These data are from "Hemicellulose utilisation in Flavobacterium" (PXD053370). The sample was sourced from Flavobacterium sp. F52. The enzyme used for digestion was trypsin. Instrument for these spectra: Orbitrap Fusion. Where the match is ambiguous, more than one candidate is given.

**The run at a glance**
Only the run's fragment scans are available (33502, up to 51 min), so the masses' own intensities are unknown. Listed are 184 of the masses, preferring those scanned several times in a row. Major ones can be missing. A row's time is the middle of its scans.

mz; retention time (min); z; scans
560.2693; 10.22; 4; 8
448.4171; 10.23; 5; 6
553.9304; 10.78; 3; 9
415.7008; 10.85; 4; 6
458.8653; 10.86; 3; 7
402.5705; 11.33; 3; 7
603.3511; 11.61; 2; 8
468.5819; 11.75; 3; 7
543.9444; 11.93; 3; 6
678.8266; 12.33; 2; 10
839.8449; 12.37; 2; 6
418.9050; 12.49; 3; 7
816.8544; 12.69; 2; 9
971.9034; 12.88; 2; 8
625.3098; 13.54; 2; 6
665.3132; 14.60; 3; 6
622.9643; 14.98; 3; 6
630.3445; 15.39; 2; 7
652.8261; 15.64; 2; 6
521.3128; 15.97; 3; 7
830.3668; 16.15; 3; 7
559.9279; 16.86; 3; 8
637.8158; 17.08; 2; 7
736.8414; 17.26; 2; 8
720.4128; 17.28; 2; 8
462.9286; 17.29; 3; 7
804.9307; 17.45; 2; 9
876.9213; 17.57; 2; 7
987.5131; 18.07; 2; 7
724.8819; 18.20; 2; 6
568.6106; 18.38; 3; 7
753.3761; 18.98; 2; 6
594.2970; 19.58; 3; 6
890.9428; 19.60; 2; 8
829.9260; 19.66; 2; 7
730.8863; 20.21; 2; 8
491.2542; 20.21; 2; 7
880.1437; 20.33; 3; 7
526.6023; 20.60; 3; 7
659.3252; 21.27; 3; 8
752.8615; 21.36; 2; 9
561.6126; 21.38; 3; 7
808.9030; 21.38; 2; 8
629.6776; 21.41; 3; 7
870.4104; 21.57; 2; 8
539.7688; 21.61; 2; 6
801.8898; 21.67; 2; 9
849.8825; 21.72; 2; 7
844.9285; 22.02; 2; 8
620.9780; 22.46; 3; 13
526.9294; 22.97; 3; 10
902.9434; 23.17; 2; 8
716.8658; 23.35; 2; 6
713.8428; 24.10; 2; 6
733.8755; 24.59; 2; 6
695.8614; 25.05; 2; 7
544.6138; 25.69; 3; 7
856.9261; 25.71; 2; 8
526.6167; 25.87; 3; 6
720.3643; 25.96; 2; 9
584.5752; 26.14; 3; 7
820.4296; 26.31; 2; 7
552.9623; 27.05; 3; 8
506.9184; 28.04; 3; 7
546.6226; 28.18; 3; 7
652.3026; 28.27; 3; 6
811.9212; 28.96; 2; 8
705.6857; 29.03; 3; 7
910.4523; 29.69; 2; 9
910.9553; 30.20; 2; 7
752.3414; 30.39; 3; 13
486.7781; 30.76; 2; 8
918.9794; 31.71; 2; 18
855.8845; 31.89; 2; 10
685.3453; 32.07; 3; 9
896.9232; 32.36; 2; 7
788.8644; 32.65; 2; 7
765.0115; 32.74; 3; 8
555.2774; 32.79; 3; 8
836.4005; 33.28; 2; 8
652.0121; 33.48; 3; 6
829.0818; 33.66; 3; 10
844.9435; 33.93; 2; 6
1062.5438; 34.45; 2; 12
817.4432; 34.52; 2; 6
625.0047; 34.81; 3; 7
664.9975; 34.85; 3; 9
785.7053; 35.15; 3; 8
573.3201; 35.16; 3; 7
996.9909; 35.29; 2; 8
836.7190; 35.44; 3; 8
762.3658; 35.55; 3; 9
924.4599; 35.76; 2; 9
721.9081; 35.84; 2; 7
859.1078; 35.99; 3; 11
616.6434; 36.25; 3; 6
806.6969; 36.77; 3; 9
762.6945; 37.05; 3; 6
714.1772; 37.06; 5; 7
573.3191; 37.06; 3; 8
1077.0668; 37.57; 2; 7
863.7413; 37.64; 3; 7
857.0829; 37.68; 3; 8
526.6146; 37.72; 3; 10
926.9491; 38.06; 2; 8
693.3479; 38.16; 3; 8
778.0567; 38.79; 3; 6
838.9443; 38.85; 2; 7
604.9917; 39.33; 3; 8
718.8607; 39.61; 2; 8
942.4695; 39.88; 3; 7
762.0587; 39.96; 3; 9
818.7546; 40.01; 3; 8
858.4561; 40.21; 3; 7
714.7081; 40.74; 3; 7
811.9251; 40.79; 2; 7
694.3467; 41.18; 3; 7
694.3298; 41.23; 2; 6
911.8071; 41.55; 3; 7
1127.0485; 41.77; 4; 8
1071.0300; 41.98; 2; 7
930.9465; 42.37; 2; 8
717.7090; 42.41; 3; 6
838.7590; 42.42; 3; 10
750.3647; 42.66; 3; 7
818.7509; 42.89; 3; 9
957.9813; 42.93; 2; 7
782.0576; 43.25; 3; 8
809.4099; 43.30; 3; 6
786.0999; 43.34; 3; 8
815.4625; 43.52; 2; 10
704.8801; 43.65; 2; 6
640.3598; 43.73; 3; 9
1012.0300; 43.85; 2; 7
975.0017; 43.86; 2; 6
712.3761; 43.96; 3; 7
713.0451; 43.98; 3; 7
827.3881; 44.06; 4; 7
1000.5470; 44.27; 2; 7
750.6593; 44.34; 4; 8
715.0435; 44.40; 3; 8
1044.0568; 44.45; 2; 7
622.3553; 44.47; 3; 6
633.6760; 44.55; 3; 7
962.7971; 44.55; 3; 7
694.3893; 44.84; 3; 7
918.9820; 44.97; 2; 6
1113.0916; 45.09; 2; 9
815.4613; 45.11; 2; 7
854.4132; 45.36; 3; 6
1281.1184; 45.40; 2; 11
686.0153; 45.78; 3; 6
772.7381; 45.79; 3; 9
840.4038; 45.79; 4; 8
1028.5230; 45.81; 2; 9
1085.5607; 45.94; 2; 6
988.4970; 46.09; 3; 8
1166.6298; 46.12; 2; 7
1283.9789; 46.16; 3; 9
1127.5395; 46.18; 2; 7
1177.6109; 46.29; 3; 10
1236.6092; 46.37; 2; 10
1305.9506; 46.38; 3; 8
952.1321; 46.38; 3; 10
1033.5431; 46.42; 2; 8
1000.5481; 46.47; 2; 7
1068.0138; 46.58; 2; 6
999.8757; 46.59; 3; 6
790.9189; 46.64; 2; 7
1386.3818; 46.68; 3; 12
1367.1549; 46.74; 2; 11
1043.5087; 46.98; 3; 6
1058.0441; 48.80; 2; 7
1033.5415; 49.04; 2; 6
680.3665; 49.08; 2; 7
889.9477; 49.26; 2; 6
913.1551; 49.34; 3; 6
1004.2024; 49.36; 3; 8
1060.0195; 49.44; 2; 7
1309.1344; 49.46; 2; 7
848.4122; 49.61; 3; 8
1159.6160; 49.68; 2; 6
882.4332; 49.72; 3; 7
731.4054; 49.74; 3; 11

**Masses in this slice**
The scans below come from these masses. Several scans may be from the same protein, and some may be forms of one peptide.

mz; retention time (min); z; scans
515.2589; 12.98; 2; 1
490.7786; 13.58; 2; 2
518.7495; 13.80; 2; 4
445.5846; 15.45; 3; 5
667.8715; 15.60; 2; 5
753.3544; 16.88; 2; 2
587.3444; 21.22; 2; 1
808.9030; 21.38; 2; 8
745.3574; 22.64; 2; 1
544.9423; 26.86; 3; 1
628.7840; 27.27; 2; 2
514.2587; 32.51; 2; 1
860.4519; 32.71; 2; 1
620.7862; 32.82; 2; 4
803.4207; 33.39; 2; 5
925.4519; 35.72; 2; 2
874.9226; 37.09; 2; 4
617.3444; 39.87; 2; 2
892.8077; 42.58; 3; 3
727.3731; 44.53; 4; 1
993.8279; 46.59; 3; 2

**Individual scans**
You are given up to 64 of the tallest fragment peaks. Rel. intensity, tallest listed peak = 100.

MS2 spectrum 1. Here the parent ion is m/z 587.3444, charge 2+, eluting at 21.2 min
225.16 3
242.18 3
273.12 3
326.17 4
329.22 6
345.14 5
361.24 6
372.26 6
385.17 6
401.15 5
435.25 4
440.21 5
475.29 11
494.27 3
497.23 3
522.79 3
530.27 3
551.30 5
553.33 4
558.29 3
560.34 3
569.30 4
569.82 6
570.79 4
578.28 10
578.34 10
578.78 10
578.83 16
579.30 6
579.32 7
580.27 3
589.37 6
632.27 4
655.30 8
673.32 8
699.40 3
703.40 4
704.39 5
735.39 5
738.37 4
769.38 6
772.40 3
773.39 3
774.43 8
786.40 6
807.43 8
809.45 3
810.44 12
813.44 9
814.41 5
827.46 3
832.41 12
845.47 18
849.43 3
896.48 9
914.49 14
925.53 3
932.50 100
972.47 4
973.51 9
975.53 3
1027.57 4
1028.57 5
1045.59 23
Peptide call: KISAADLNTLK
Assignment confidence: 99%
Fragment ions: 242.18 (b2); 329.22 (b3); 345.14 (int(SAAD)); 361.24 (y3); 475.29 (y4); 578.34 (prec-H2O++); 578.83 (prec-NH3++); 699.40 (b7); 703.40 (y6); 774.43 (y7); 813.44 (b8); 827.46 (y8-H2O); 845.47 (y8); 896.48 (b9-H2O); 914.49 (b9); 932.50 (y9); 1027.57 (b10); 1028.57 (b10 M+1); 1045.59 (y10)

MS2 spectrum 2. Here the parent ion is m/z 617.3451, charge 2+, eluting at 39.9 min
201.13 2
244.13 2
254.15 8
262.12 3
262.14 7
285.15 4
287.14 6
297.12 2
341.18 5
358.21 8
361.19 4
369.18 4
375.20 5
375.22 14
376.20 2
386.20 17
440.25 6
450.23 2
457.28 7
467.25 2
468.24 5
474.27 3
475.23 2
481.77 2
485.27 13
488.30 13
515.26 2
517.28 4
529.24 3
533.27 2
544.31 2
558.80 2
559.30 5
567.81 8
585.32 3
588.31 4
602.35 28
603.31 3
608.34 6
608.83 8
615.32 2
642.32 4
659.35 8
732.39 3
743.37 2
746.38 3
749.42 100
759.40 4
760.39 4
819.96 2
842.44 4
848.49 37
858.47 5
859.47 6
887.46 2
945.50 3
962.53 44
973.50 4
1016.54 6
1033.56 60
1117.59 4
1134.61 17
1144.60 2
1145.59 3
Peptide call: VTANVFNILDK
Assignment confidence: 99%
Protein: Iron complex outermembrane recepter protein (SAMN02927916_2387, A0ABY0LU57, Flavobacterium anhuiense)
Fragment ions: 244.13 (y2-H2O); 254.15 (b3-H2O); 262.12 (int(FN)); 262.14 (y2); 285.15 (int(ANV)); 287.14 (int(TAN)); 358.21 (a4); 361.19 (int(NVF)); 369.18 (b4-NH3); 375.20 (int(FNI)); 375.22 (y3); 386.20 (b4); 457.28 (a5); 467.25 (b5-H2O); 468.24 (b5-NH3); 474.27 (int(VFNI)); 475.23 (int(NVFN)); 481.77 (y8++); 485.27 (b5); 488.30 (y4); 517.28 (y9++); 558.80 (y10-H2O++); 559.30 (y10-NH3++); 567.81 (y10++); 585.32 (y5-NH3); 602.35 (y5); 608.34 (prec-H2O++); 608.83 (prec-NH3++); 732.39 (y6-NH3); 746.38 (b7); 749.42 (y6); 842.44 (b8-NH3); 848.49 (y7); 859.47 (b8); 945.50 (y8-NH3); 962.53 (y8); 1016.54 (y9-NH3); 1033.56 (y9); 1117.59 (y10-NH3); 1134.61 (y10)

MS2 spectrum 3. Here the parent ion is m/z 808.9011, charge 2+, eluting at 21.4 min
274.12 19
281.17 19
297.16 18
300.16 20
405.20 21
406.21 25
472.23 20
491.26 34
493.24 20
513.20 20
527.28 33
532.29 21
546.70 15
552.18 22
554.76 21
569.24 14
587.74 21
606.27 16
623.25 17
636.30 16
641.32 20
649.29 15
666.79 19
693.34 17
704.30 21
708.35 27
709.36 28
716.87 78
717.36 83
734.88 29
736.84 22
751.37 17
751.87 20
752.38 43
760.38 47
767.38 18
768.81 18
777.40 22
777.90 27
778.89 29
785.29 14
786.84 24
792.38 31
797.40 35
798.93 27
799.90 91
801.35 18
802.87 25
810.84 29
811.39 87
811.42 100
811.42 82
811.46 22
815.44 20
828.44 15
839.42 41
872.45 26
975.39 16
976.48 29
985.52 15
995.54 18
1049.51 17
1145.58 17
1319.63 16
Peptide call: PSITQNHSLSFSGGGK
Assignment confidence: 75%
Protein: TonB-dependent receptor, plug (NU08_2201, A0A444VYC0, Flavobacterium anhuiense), if the peptide is right
Fragment ions: 405.20 (y5); 527.28 (b5); 641.32 (b6); 708.35 (y14-NH3++); 716.87 (y14++); 751.37 (y15-H2O++); 751.87 (y15-NH3++); 752.38 (y8); 760.38 (y15++); 799.90 (prec-H2O++); 839.42 (y9); 976.48 (y10); 1319.63 (y13)

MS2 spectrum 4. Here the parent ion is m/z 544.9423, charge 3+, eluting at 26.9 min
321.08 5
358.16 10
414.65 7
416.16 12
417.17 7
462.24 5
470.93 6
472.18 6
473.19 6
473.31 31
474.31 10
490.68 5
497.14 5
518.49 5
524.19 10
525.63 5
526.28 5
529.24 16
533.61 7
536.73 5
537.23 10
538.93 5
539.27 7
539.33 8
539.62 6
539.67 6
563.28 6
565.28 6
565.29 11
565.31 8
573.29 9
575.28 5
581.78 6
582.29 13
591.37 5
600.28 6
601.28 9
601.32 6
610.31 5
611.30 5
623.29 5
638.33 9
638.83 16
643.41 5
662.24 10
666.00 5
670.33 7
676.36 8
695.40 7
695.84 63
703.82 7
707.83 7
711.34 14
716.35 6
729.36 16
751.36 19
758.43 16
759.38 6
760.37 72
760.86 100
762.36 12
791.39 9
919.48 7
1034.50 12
Peptide call: IEDLQN[+0.9840]KDLTWEK
Assignment confidence: 80%
Runners-up: IEDLQ[+0.9840]NKDLTWEK, probability 20%
The doubt is over which residue is modified.
Protein: a variant or close relative of TonB-dependent receptor, plug (NU08_2201, A0A444VYC0, Flavobacterium anhuiense)
Fragment ions (first sequence): 358.16 (b3); 462.24 (y3); 538.93 (prec-H2O+++); 539.27 (prec-NH3+++); 563.28 (y4); 573.29 (y9-NH3++); 581.78 (y9++); 638.33 (y10++); 670.33 (b11-H2O++); 676.36 (y5); 695.84 (y11++); 751.36 (y12-H2O++); 760.37 (y12++); 760.86 (y12++ M+1); 791.39 (y6); 919.48 (y7); 1034.50 (y8)

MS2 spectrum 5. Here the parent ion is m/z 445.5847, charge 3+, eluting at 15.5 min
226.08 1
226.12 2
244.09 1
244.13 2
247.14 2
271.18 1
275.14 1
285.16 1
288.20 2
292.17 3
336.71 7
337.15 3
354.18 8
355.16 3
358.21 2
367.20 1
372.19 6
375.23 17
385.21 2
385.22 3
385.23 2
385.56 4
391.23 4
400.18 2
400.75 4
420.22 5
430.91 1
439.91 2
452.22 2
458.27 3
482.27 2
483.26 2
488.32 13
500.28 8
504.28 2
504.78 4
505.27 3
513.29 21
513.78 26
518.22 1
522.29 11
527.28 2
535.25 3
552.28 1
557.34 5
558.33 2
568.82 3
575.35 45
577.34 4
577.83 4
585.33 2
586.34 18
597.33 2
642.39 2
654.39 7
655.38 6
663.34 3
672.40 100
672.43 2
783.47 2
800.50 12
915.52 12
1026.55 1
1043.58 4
Peptide call: YKQDKPSLSLR
Assignment confidence: 99%
Protein: Iron complex outermembrane recepter protein (SAMN02927916_2387, A0ABY0LU57, Flavobacterium anhuiense)
Fragment ions: 244.09 (int(QD)); 244.13 (int(DK)); 271.18 (y2-NH3); 275.14 (b2-NH3); 288.20 (y2); 292.17 (b2); 336.71 (y6++); 358.21 (y3-NH3); 372.19 (b6-NH3++); 375.23 (y3); 385.21 (int(PSLS)); 391.23 (y10+++); 400.75 (y7++); 420.22 (b3); 439.91 (prec-NH3+++); 458.27 (y8++); 488.32 (y4); 500.28 (int(KQDK)); 513.29 (y9-H2O++); 513.78 (y9-NH3++); 518.22 (b4-NH3); 522.29 (y9++); 535.25 (b4); 557.34 (y5-H2O); 575.35 (y5); 577.34 (y10-H2O++); 577.83 (y10-NH3++); 586.34 (y10++); 654.39 (y6-H2O); 655.38 (y6-NH3); 663.34 (b5); 672.40 (y6); 783.47 (y7-NH3); 800.50 (y7); 915.52 (y8); 1026.55 (y9-NH3); 1043.58 (y9)

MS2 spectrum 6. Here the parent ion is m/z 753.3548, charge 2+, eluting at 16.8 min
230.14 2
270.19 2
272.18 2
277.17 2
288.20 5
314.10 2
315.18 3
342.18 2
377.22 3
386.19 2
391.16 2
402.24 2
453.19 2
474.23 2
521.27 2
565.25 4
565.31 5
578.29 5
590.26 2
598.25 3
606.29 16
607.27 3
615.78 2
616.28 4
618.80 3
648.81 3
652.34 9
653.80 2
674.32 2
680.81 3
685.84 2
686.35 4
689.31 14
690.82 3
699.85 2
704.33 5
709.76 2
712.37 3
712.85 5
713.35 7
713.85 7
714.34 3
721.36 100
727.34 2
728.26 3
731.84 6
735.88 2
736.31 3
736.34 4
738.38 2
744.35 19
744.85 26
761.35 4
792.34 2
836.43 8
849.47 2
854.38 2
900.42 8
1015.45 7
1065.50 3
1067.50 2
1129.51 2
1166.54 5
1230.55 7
Peptide call: KFTNDM[+15.9949]TSYNLR
Assignment confidence: 50%
Runners-up: KFTNDM[+15.9949]TSYNIR, probability 50%
These differ only by I and L, which have the same mass.
Protein: TonB-dependent receptor, plug (NU08_2201, A0A444VYC0, Flavobacterium anhuiense)
Fragment ions (first sequence): 288.20 (y2); 377.22 (b3); 402.24 (y3); 474.23 (b4-NH3); 565.25 (y9++); 565.31 (y4); 578.29 (a5); 606.29 (b5); 607.27 (y10-NH3++); 615.78 (y10++); 652.34 (y5); 680.81 (y11-NH3++); 689.31 (y11++); 721.36 (prec-CH4SO++); 736.31 (b6-NH3); 744.35 (prec-H2O++); 744.85 (prec-NH3++); 836.43 (y7-CH4SO); 854.38 (b7); 900.42 (y7); 1015.45 (y8); 1065.50 (y9-CH4SO); 1129.51 (y9); 1166.54 (y10-CH4SO); 1230.55 (y10)

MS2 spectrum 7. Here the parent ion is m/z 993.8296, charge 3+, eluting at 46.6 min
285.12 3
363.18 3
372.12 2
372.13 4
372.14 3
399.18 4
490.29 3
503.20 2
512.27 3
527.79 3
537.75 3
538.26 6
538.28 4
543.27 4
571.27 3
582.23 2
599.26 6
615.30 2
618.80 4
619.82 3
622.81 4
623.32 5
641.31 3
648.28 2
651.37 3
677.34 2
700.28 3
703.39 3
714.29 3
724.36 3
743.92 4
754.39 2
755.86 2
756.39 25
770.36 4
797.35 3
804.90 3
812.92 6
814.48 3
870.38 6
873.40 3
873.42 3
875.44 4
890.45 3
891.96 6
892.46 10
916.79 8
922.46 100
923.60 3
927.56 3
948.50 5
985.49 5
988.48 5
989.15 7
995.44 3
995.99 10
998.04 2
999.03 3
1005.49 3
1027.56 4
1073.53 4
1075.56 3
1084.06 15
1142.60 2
Peptide call: DVPNC[+57.0215]DLNGVLGTLPGIIGNMMAHETLK
Assignment confidence: 75%
Runners-up: DVPNC[+57.0215]NLNGVLGTLPGIIGNMMAHETLK selected as M+1, probability 10%
More than one peptide fits the precursor and some of the fragments.
Protein: Molybdopterin-synthase adenylyltransferase (NU08_3766, A0A444VUP1, Flavobacterium anhuiense) (or a close relative), if the peptide is right
Fragment ions (first sequence): 490.29 (y4); 537.75 (y9++); 622.81 (y11++); 623.32 (y11++ M+1); 756.39 (y14++); 812.92 (y15++); 891.96 (y17++); 892.46 (y17++ M+1); 922.46 (y26+++); 948.50 (y18++); 998.04 (y19++)

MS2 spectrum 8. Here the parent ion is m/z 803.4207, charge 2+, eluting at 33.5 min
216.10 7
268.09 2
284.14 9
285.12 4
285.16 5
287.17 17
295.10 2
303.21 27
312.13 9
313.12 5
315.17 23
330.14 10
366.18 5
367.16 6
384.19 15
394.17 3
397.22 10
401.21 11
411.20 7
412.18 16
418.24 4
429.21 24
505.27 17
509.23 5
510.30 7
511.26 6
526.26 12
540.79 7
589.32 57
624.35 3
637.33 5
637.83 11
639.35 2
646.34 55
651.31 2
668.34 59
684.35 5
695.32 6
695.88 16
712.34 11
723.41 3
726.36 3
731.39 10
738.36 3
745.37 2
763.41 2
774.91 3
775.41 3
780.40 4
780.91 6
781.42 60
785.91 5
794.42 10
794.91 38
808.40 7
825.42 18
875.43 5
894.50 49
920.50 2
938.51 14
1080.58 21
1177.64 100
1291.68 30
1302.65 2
Peptide call: GSAVNPWLIYSDKR
Assignment confidence: 99%
Protein: TonB-dependent receptor, plug (NU08_2201, A0A444VYC0, Flavobacterium anhuiense)
Fragment ions: 216.10 (b3); 284.14 (int(PW)); 285.16 (int(AVN)); 287.17 (a4); 303.21 (y2); 315.17 (b4); 397.22 (int(PWL)); 401.21 (y3-NH3); 411.20 (b5-H2O); 412.18 (b5-NH3); 418.24 (y3); 429.21 (b5); 505.27 (y4); 509.23 (b6-NH3); 510.30 (int(PWLI)); 511.26 (int(NPWL)); 526.26 (b6); 540.79 (y8++); 589.32 (y9++); 637.33 (y10-H2O++); 637.83 (y10-NH3++); 646.34 (y10++); 651.31 (y5-NH3); 668.34 (y5); 684.35 (a7); 695.32 (b7-NH3); 695.88 (y11++); 712.34 (b7); 731.39 (y12++); 763.41 (y6-H2O); 774.91 (y13++); 775.41 (y13++ M+1); 781.42 (y6); 794.42 (prec-H2O++); 794.91 (prec-NH3++); 808.40 (b8-NH3); 825.42 (b8); 894.50 (y7); 920.50 (b9-H2O); 938.51 (b9); 1080.58 (y8); 1177.64 (y9); 1291.68 (y10)

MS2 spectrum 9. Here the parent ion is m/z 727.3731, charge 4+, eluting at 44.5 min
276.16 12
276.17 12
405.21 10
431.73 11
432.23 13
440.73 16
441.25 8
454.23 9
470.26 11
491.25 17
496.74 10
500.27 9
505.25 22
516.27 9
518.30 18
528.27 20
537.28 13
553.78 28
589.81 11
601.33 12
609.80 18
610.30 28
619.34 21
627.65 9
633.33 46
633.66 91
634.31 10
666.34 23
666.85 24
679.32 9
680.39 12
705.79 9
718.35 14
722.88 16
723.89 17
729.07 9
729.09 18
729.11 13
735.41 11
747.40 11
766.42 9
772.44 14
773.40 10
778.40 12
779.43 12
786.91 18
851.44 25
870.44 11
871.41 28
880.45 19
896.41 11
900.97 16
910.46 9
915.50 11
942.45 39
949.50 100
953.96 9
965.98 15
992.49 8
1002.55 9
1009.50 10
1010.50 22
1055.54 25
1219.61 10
Peptide call: FKEITFNEPVEQLLYLASEHIEEK
Assignment confidence: 99%
Fragment ions: 276.16 (y2); 276.17 (b2); 405.21 (b3); 431.73 (b7-H2O++); 432.23 (b7-NH3++); 440.73 (b7++); 454.23 (int(PVEQ)); 470.26 (int(VEQL)); 491.25 (int(EITF)); 496.74 (b8-NH3++); 500.27 (y4-H2O); 505.25 (b8++); 518.30 (b4); 528.27 (y9++); 553.78 (b9++); 601.33 (b5-H2O); 609.80 (y10++); 619.34 (b5); 633.33 (y16+++); 633.66 (y16+++ M+1); 666.34 (y11++); 666.85 (y11++ M+1); 680.39 (int(PVEQLL)); 722.88 (y12++); 766.42 (b6); 778.40 (y13-NH3++); 786.91 (y13++); 851.44 (y14++); 871.41 (y7); 880.45 (b7); 900.97 (y15++); 942.45 (y8); 949.50 (y16++); 1009.50 (b8); 1055.54 (y9)

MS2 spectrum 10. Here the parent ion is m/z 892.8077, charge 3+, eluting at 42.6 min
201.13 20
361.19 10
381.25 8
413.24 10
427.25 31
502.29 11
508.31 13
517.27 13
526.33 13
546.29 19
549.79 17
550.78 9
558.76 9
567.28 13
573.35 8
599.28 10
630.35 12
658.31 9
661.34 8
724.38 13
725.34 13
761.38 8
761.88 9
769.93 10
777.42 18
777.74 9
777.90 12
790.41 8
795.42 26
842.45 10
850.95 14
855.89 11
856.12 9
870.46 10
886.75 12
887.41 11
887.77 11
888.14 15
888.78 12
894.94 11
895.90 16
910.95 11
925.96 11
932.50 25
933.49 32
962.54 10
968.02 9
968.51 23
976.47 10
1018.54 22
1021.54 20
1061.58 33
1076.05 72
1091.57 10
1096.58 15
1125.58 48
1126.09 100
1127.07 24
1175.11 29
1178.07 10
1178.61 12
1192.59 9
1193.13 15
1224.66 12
Peptide call: EVVVVDTAYFRPTEVDLLIGDPTK
Assignment confidence: 99%
Fragment ions: 413.24 (int(VVVD)); 427.25 (b4); 508.31 (b5-H2O); 517.27 (y5); 526.33 (b5); 630.35 (y6); 724.38 (b7-H2O); 777.42 (y14++); 795.42 (b8-H2O); 842.45 (y15-NH3++); 850.95 (y15++); 910.95 (b16++); 932.50 (y16++); 968.02 (y17++); 1018.54 (y18++); 1076.05 (y19++); 1125.58 (y20++); 1126.09 (y20++ M+1); 1175.11 (y21++); 1224.66 (y22++)

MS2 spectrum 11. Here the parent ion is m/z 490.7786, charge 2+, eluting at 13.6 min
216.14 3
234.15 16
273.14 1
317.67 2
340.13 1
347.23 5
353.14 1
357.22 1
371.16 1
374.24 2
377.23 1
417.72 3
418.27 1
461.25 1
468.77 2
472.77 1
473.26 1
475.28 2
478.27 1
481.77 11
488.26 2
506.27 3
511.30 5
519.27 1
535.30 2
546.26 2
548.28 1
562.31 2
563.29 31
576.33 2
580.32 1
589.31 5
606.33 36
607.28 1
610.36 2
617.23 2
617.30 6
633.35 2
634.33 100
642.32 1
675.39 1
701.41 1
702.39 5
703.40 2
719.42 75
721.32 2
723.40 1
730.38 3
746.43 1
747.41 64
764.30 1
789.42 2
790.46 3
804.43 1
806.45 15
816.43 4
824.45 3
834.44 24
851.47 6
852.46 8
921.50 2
Peptide call: RTFTGAISK
Assignment confidence: 99%
Protein: TonB-dependent receptor, plug (NU08_2201, A0A444VYC0, Flavobacterium anhuiense)
Fragment ions: 234.15 (y2); 273.14 (b5-H2O++); 317.67 (b6++); 347.23 (y3); 377.23 (a3); 417.72 (b8++); 418.27 (y4); 475.28 (y5); 478.27 (a4); 481.77 (prec-H2O++); 488.26 (b4-H2O); 506.27 (b4); 535.30 (a5); 546.26 (b5-NH3); 563.29 (b5); 576.33 (y6); 606.33 (a6); 617.30 (b6-NH3); 634.33 (b6); 719.42 (a7); 723.40 (y7); 730.38 (b7-NH3); 747.41 (b7); 806.45 (a8); 816.43 (b8-H2O); 824.45 (y8); 834.44 (b8)

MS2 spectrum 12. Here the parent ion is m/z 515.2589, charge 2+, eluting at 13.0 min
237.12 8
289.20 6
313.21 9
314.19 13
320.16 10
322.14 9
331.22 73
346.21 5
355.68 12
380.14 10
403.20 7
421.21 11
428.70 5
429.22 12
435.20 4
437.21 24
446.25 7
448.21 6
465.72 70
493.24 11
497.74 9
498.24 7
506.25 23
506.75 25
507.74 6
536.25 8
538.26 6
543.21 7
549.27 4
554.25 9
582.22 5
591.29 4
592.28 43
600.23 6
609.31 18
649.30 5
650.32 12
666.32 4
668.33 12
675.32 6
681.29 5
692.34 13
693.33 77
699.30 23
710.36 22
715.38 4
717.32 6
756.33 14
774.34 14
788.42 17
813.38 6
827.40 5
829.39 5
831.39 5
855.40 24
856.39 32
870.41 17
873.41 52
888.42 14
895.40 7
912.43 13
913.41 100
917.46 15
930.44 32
Peptide call: VGYTYDRR
Assignment confidence: 99%
Protein: TonB-dependent receptor, plug (NU08_2201, A0A444VYC0, Flavobacterium anhuiense)
Fragment ions: 313.21 (y2-H2O); 314.19 (y2-NH3); 320.16 (b3); 322.14 (int(GYT)); 331.22 (y2); 355.68 (y5++); 380.14 (int(TYD)); 403.20 (b4-H2O); 421.21 (b4); 428.70 (y6-NH3++); 429.22 (y3-NH3); 435.20 (int(YDR)); 437.21 (y6++); 446.25 (y3); 465.72 (y7++); 506.25 (prec-H2O++); 506.75 (prec-H2O++ M+1); 536.25 (int(TYDR)); 543.21 (int(YTYD)); 591.29 (y4-H2O); 592.28 (y4-NH3); 609.31 (y4); 681.29 (b6-H2O); 692.34 (y5-H2O); 693.33 (y5-NH3); 699.30 (b6); 710.36 (y5); 827.40 (a7); 855.40 (b7); 856.39 (y6-NH3); 912.43 (y7-H2O); 913.41 (y7-NH3); 930.44 (y7)

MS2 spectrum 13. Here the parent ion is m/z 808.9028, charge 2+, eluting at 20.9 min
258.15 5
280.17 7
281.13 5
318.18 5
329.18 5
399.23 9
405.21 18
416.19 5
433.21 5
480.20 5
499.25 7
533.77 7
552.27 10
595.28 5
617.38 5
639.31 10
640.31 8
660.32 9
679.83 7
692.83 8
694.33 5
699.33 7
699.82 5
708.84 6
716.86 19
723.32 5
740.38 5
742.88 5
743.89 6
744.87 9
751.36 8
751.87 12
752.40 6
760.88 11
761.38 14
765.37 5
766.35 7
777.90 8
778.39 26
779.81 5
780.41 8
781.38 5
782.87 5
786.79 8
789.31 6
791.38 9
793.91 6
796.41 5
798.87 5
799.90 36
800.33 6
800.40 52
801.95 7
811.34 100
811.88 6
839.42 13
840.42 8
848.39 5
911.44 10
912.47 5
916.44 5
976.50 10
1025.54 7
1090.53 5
Peptide call: PSITQNHSLSFSGGGK
Assignment confidence: 99%
Protein: TonB-dependent receptor, plug (NU08_2201, A0A444VYC0, Flavobacterium anhuiense)
Fragment ions: 280.17 (b3-H2O); 318.18 (y4); 399.23 (b4); 405.21 (y5); 433.21 (b8++); 552.27 (y6); 639.31 (y7); 660.32 (y13++); 716.86 (y14++); 751.36 (y15-H2O++); 751.87 (y15-NH3++); 752.40 (y8); 778.39 (b7); 799.90 (prec-H2O++); 800.40 (prec-NH3++); 839.42 (y9); 848.39 (b8-NH3); 976.50 (y10); 1090.53 (y11)

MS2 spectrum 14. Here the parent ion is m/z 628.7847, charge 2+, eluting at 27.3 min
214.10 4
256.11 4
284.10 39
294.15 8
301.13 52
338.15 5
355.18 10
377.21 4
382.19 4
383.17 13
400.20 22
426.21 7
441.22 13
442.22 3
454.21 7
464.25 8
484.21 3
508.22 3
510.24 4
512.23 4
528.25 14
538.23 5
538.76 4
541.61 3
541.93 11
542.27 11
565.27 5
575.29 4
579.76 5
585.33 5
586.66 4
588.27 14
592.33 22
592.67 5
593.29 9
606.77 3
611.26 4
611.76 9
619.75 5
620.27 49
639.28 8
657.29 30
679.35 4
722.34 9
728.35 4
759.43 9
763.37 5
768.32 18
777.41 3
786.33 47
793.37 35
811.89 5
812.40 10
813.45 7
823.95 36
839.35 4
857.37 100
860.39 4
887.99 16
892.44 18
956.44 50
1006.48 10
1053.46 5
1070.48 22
Peptide call: WNVAEESFM[+15.9949]K
Assignment confidence: 99%
Protein: TonB-dependent receptor, plug (NU08_2201, A0A444VYC0, Flavobacterium anhuiense)
Fragment ions: 284.10 (b2-NH3); 294.15 (y2); 301.13 (b2); 377.21 (y3-CH4SO); 382.19 (b3-H2O); 383.17 (b3-NH3); 400.20 (b3); 441.22 (y3); 454.21 (b4-NH3); 464.25 (y4-CH4SO); 510.24 (y4-H2O); 528.25 (y4); 593.29 (y5-CH4SO); 620.27 (prec-NH3++); 639.28 (y5-H2O); 657.29 (y5); 722.34 (y6-CH4SO); 768.32 (y6-H2O); 786.33 (y6); 793.37 (y7-CH4SO); 839.35 (y7-H2O); 857.37 (y7); 892.44 (y8-CH4SO); 956.44 (y8); 1006.48 (y9-CH4SO); 1053.46 (y9-NH3); 1070.48 (y9)

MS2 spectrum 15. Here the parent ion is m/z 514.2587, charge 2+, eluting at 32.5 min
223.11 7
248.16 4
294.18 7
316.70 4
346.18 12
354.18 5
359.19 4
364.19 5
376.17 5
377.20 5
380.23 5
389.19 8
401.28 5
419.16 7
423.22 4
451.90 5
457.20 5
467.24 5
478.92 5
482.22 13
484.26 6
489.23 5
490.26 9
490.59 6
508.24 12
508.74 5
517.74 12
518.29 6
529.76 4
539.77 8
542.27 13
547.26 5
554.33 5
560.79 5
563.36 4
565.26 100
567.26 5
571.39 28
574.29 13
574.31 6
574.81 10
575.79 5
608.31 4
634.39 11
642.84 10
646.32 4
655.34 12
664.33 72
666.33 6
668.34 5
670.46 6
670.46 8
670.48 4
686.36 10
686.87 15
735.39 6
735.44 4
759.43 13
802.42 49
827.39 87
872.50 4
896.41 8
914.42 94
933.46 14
Peptide call: ISYVGMETK
Assignment confidence: 99%
Protein: TonB-dependent receptor, plug (NU08_2201, A0A444VYC0, Flavobacterium anhuiense)
Fragment ions: 248.16 (y2); 346.18 (b3-H2O); 359.19 (y3-H2O); 364.19 (b3); 377.20 (y3); 419.16 (int(GMET)); 508.24 (y4); 547.26 (y5-H2O); 565.26 (y5); 646.32 (y6-H2O); 664.33 (y6); 827.39 (y7); 896.41 (y8-H2O); 914.42 (y8)

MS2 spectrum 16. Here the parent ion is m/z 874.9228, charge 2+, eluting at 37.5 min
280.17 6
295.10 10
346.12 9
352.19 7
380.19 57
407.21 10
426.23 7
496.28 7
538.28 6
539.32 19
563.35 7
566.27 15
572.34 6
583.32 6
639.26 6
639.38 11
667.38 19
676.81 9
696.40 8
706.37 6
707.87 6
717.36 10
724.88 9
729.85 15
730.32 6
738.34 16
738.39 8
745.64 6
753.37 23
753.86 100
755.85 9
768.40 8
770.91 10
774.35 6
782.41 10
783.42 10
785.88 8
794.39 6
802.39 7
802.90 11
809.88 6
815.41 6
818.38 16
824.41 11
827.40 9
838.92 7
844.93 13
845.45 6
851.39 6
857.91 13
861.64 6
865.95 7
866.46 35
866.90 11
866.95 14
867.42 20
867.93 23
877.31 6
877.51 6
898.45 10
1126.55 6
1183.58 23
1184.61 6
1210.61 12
Peptide call: LEHWGDLYTNITMR
Assignment confidence: 99%
Protein: Iron complex outermembrane recepter protein (SAMN02927916_2387, A0ABY0LU57, Flavobacterium anhuiense)
Fragment ions: 380.19 (b3); 407.21 (y3); 538.28 (a4); 566.27 (b4); 676.81 (y11-NH3++); 717.36 (y6-H2O); 753.86 (y12++); 809.88 (y13-NH3++); 818.38 (y13++); 851.39 (b7); 898.45 (y7); 1126.55 (y9); 1183.58 (y10)

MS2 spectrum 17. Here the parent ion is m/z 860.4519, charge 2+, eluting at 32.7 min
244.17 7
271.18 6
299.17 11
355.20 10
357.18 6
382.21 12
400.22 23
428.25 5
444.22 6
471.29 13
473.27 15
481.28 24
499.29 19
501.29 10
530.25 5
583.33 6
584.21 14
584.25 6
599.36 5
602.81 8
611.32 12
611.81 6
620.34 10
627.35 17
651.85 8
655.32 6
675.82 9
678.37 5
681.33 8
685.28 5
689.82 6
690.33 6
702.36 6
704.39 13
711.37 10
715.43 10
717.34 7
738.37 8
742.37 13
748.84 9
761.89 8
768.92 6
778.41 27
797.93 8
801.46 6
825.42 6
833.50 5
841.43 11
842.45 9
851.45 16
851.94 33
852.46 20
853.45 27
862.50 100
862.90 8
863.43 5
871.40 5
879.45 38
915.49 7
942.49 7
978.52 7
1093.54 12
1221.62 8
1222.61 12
Peptide call: AAGVTVQN[+0.9840]VTGTFGTAPK
Assignment confidence: 99%
Protein: TonB-dependent receptor, plug (NU08_2201, A0A444VYC0, Flavobacterium anhuiense)
Fragment ions: 244.17 (y2); 271.18 (a4); 299.17 (b4); 382.21 (b5-H2O); 400.22 (b5); 428.25 (int(VTVQ)); 471.29 (a6); 473.27 (y5); 481.28 (b6-H2O); 499.29 (b6); 602.81 (y12-NH3++); 620.34 (y6); 627.35 (b7); 651.85 (y13-H2O++); 702.36 (y14-H2O++); 711.37 (y14++); 742.37 (b8); 778.41 (y8); 841.43 (b9); 851.45 (prec-H2O++); 851.94 (prec-NH3++); 879.45 (y9); 942.49 (b10); 978.52 (y10); 1093.54 (y11); 1221.62 (y12)

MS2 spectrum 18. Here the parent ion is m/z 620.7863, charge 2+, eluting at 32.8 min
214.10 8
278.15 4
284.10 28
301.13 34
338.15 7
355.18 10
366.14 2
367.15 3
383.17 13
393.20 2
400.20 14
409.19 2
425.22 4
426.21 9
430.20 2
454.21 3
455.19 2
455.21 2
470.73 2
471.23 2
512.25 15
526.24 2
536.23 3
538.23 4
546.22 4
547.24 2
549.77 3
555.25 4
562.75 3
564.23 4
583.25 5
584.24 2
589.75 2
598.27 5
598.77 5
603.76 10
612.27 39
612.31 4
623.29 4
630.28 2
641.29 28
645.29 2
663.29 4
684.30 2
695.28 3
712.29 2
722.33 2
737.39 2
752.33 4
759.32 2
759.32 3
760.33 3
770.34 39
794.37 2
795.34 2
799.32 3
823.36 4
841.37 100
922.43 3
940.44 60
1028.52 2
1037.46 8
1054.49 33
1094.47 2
Compared with scan 14, the neutral mass is about 16.00 Da lighter. Shared peaks include that scan's b2 and b3. Shifted by that mass: scan 14's y2 to 278.15, y3 to 425.22, y4 to 512.25, y5 to 641.29, y6 to 770.34.
Peptide call: WNVAEESFMK
Assignment confidence: 99%
Protein: TonB-dependent receptor, plug (NU08_2201, A0A444VYC0, Flavobacterium anhuiense)
Fragment ions: 278.15 (y2); 284.10 (b2-NH3); 301.13 (b2); 383.17 (b3-NH3); 400.20 (b3); 425.22 (y3); 454.21 (b4-NH3); 470.73 (y8++); 471.23 (b4); 512.25 (y4); 583.25 (b5-NH3); 612.27 (prec-NH3++); 623.29 (y5-H2O); 641.29 (y5); 712.29 (b6-NH3); 752.33 (y6-H2O); 770.34 (y6); 799.32 (b7-NH3); 823.36 (y7-H2O); 841.37 (y7); 922.43 (y8-H2O); 940.44 (y8); 1037.46 (y9-NH3); 1054.49 (y9); 1094.47 (b9)

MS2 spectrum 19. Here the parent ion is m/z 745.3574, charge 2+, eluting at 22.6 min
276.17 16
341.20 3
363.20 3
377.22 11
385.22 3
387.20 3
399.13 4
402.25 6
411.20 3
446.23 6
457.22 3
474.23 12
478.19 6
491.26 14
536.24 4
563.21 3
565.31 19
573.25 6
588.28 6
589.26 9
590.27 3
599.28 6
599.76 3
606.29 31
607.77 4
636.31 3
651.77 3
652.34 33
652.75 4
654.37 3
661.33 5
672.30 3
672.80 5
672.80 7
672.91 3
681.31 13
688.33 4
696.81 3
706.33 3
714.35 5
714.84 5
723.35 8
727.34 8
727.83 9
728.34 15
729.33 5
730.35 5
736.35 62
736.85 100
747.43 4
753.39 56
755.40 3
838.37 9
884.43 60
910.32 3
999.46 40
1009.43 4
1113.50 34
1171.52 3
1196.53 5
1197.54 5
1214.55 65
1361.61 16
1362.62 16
Peptide call: KFTNDMTSYNLR
Assignment confidence: 50%
Runners-up: KFTNDMTSYNIR, probability 50%
These differ only by I and L, which have the same mass.
Protein: TonB-dependent receptor, plug (NU08_2201, A0A444VYC0, Flavobacterium anhuiense)
Fragment ions (first sequence): 276.17 (b2); 377.22 (b3); 385.22 (y3-NH3); 402.25 (y3); 474.23 (b4-NH3); 478.19 (int(FTND)); 491.26 (b4); 565.31 (y4); 588.28 (b5-H2O); 589.26 (b5-NH3); 606.29 (b5); 607.77 (y10++); 652.34 (y5); 672.30 (y11-H2O++); 672.80 (y11-NH3++); 681.31 (y11++); 736.35 (prec-H2O++); 736.85 (prec-NH3++); 753.39 (y6); 838.37 (b7); 884.43 (y7); 999.46 (y8); 1113.50 (y9); 1196.53 (y10-H2O); 1197.54 (y10-H2O M+1); 1214.55 (y10); 1361.61 (y11); 1362.62 (y11 M+1)

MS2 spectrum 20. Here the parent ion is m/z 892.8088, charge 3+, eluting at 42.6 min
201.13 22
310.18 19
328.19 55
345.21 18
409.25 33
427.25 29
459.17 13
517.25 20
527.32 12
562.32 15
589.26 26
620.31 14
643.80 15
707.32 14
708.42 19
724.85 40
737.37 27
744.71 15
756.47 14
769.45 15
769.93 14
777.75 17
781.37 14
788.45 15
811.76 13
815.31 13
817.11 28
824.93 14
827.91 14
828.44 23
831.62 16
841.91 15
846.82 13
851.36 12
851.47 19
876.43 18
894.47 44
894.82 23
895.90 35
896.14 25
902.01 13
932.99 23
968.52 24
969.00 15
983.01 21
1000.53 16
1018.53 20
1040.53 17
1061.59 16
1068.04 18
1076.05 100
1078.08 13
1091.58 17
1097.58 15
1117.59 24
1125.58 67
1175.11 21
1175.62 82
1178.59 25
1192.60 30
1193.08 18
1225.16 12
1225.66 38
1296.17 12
The same precursor as scan 10 and at about the same time. Shared peaks include that scan's b4, y5, y18++, y19++, y20++ and y21++.
Peptide call: EVVVVDTAYFRPTEVDLLIGDPTK
Assignment confidence: 90%
Fragment ions: 310.18 (b3-H2O); 328.19 (b3); 345.21 (y3); 409.25 (b4-H2O); 427.25 (b4); 517.25 (y5); 1018.53 (y18++); 1076.05 (y19++); 1125.58 (y20++); 1175.11 (y21++)

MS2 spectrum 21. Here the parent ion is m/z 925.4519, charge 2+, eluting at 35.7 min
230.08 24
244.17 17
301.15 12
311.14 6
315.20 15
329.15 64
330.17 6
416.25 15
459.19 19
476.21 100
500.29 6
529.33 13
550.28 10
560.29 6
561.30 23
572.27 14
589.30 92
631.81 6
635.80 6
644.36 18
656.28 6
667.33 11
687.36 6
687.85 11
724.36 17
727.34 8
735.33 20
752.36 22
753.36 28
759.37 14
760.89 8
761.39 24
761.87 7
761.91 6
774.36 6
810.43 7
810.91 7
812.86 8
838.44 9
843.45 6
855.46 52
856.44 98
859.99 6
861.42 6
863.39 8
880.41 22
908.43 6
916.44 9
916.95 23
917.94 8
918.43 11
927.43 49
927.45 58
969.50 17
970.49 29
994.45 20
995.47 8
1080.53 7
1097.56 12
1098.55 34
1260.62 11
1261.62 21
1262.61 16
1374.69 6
Peptide call: DNVFLYQNPN[+0.9840]DLTAPK
Assignment confidence: 80%
Runners-up: DNVFLYQN[+0.9840]PNDLTAPK, probability 10%
The doubt is over which residue is modified.
Protein: a variant or close relative of TonB-dependent receptor, plug (NU08_2201, A0A444VYC0, Flavobacterium anhuiense)
Fragment ions (first sequence): 244.17 (y2); 301.15 (a3); 311.14 (b3-H2O); 315.20 (y3); 329.15 (b3); 330.17 (int(DLT)); 416.25 (y4); 459.19 (b4-NH3); 476.21 (b4); 529.33 (y5); 561.30 (a5); 572.27 (b5-NH3); 589.30 (b5); 644.36 (y6); 687.85 (y12++); 735.33 (b6-NH3); 752.36 (b6); 759.37 (y7); 761.39 (y13++); 810.91 (y14++); 838.44 (y8-H2O); 856.44 (y8); 863.39 (b7-NH3); 880.41 (b7); 916.44 (prec-H2O++); 916.95 (prec-NH3++); 970.49 (y9); 994.45 (b8); 1080.53 (y10-H2O); 1098.55 (y10); 1261.62 (y11); 1374.69 (y12)

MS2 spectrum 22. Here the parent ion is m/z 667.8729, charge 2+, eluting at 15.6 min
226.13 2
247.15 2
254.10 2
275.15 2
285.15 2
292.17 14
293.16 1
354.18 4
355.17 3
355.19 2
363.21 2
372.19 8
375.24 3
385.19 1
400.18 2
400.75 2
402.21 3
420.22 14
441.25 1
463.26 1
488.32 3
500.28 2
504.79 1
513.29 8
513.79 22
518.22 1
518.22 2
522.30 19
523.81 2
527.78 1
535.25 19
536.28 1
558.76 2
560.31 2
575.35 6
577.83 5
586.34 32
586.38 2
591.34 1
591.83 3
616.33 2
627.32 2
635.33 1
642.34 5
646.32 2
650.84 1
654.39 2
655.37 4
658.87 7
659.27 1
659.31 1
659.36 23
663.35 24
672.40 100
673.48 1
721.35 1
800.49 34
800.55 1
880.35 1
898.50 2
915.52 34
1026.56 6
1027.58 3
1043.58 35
The same neutral mass as scan 5, at another charge and at about the same time. The peaks in common include that scan's y5, y6, y7, y7++, y8, y9, y9++ and y10++.
Peptide call: YKQDKPSLSLR
Assignment confidence: 99%
Protein: Iron complex outermembrane recepter protein (SAMN02927916_2387, A0ABY0LU57, Flavobacterium anhuiense)
Fragment ions: 292.17 (b2); 372.19 (b6-NH3++); 400.75 (y7++); 402.21 (b3-H2O); 420.22 (b3); 488.32 (y4); 500.28 (int(KQDK)); 513.29 (y9-H2O++); 513.79 (y9-NH3++); 518.22 (b4-NH3); 522.30 (y9++); 535.25 (b4); 575.35 (y5); 577.83 (y10-NH3++); 586.34 (y10++); 646.32 (b5-NH3); 654.39 (y6-H2O); 655.37 (y6-NH3); 658.87 (prec-H2O++); 659.36 (prec-NH3++); 663.35 (b5); 672.40 (y6); 800.49 (y7); 898.50 (y8-NH3); 915.52 (y8); 1026.56 (y9-NH3); 1043.58 (y9)

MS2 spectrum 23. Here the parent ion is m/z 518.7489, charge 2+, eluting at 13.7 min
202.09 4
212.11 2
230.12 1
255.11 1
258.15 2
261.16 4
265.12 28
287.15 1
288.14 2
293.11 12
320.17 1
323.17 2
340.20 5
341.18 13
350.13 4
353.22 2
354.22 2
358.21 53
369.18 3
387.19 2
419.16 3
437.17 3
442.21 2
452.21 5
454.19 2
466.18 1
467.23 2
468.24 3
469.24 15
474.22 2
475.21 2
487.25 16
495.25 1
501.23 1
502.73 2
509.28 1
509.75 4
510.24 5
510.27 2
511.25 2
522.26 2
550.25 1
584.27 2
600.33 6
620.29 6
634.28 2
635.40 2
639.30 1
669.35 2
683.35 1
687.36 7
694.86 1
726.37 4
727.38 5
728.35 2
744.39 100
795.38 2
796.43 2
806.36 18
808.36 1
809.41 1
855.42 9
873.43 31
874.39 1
Peptide call: YEGSIEPNK
Assignment confidence: 99%
Protein: TonB-dependent receptor, plug (NU08_2201, A0A444VYC0, Flavobacterium anhuiense)
Fragment ions: 258.15 (int(GSI)); 261.16 (y2); 265.12 (a2); 293.11 (b2); 340.20 (y3-H2O); 341.18 (y3-NH3); 350.13 (b3); 358.21 (y3); 419.16 (b4-H2O); 437.17 (b4); 469.24 (y4-H2O); 487.25 (y4); 509.75 (prec-H2O++); 510.24 (prec-NH3++); 522.26 (a5); 550.25 (b5); 600.33 (y5); 669.35 (y6-H2O); 687.36 (y6); 726.37 (y7-H2O); 744.39 (y7); 855.42 (y8-H2O); 873.43 (y8)

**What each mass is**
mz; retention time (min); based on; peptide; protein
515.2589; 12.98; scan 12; VGYTYDRR; TonB-dependent receptor, plug (A0A444VYC0)
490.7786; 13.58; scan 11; RTFTGAISK; TonB-dependent receptor, plug (A0A444VYC0)
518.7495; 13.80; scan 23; YEGSIEPNK; TonB-dependent receptor, plug (A0A444VYC0)
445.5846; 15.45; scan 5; YKQDKPSLSLR; Iron complex outermembrane recepter protein (A0ABY0LU57)
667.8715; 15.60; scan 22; YKQDKPSLSLR; Iron complex outermembrane recepter protein (A0ABY0LU57)
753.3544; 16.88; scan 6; KFTNDM[+15.9949]TSYNLR (I or L uncertain); TonB-dependent receptor, plug (A0A444VYC0)
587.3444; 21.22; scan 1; KISAADLNTLK; -
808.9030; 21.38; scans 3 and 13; PSITQNHSLSFSGGGK; TonB-dependent receptor, plug (A0A444VYC0)
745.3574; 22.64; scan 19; KFTNDMTSYNLR (I or L uncertain); TonB-dependent receptor, plug (A0A444VYC0)
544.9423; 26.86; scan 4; IEDLQN[+0.9840]KDLTWEK (site uncertain); a variant or close relative of TonB-dependent receptor, plug (A0A444VYC0)
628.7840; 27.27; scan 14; WNVAEESFM[+15.9949]K; TonB-dependent receptor, plug (A0A444VYC0)
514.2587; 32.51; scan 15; ISYVGMETK; TonB-dependent receptor, plug (A0A444VYC0)
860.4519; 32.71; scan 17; AAGVTVQN[+0.9840]VTGTFGTAPK; TonB-dependent receptor, plug (A0A444VYC0)
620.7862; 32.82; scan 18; WNVAEESFMK; TonB-dependent receptor, plug (A0A444VYC0)
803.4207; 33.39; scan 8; GSAVNPWLIYSDKR; TonB-dependent receptor, plug (A0A444VYC0)
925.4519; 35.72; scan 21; DNVFLYQNPN[+0.9840]DLTAPK (site uncertain); a variant or close relative of TonB-dependent receptor, plug (A0A444VYC0)
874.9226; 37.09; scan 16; LEHWGDLYTNITMR; Iron complex outermembrane recepter protein (A0ABY0LU57)
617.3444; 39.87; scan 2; VTANVFNILDK; Iron complex outermembrane recepter protein (A0ABY0LU57)
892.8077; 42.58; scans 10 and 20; EVVVVDTAYFRPTEVDLLIGDPTK; -
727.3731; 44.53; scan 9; FKEITFNEPVEQLLYLASEHIEEK; -
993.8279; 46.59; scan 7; DVPNC[+57.0215]DLNGVLGTLPGIIGNMMAHETLK (uncertain); Molybdopterin-synthase adenylyltransferase (A0A444VUP1) (or a close relative), if the peptide is right

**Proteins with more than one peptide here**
- Scans 2, 5, 16 and 22: 3 peptides of Iron complex outermembrane recepter protein (SAMN02927916_2387, A0ABY0LU57, Flavobacterium anhuiense). These scans cover residues 120-130, 172-185 and 770-780 of its 812 residues.
- Scans 4, 6, 8, 11, 12, 13, 14, 15, 17, 18, 19, 21 and 23: 11 peptides of TonB-dependent receptor, plug (NU08_2201, A0A444VYC0, Flavobacterium anhuiense) or of its close relatives. Scan 3 may belong here too.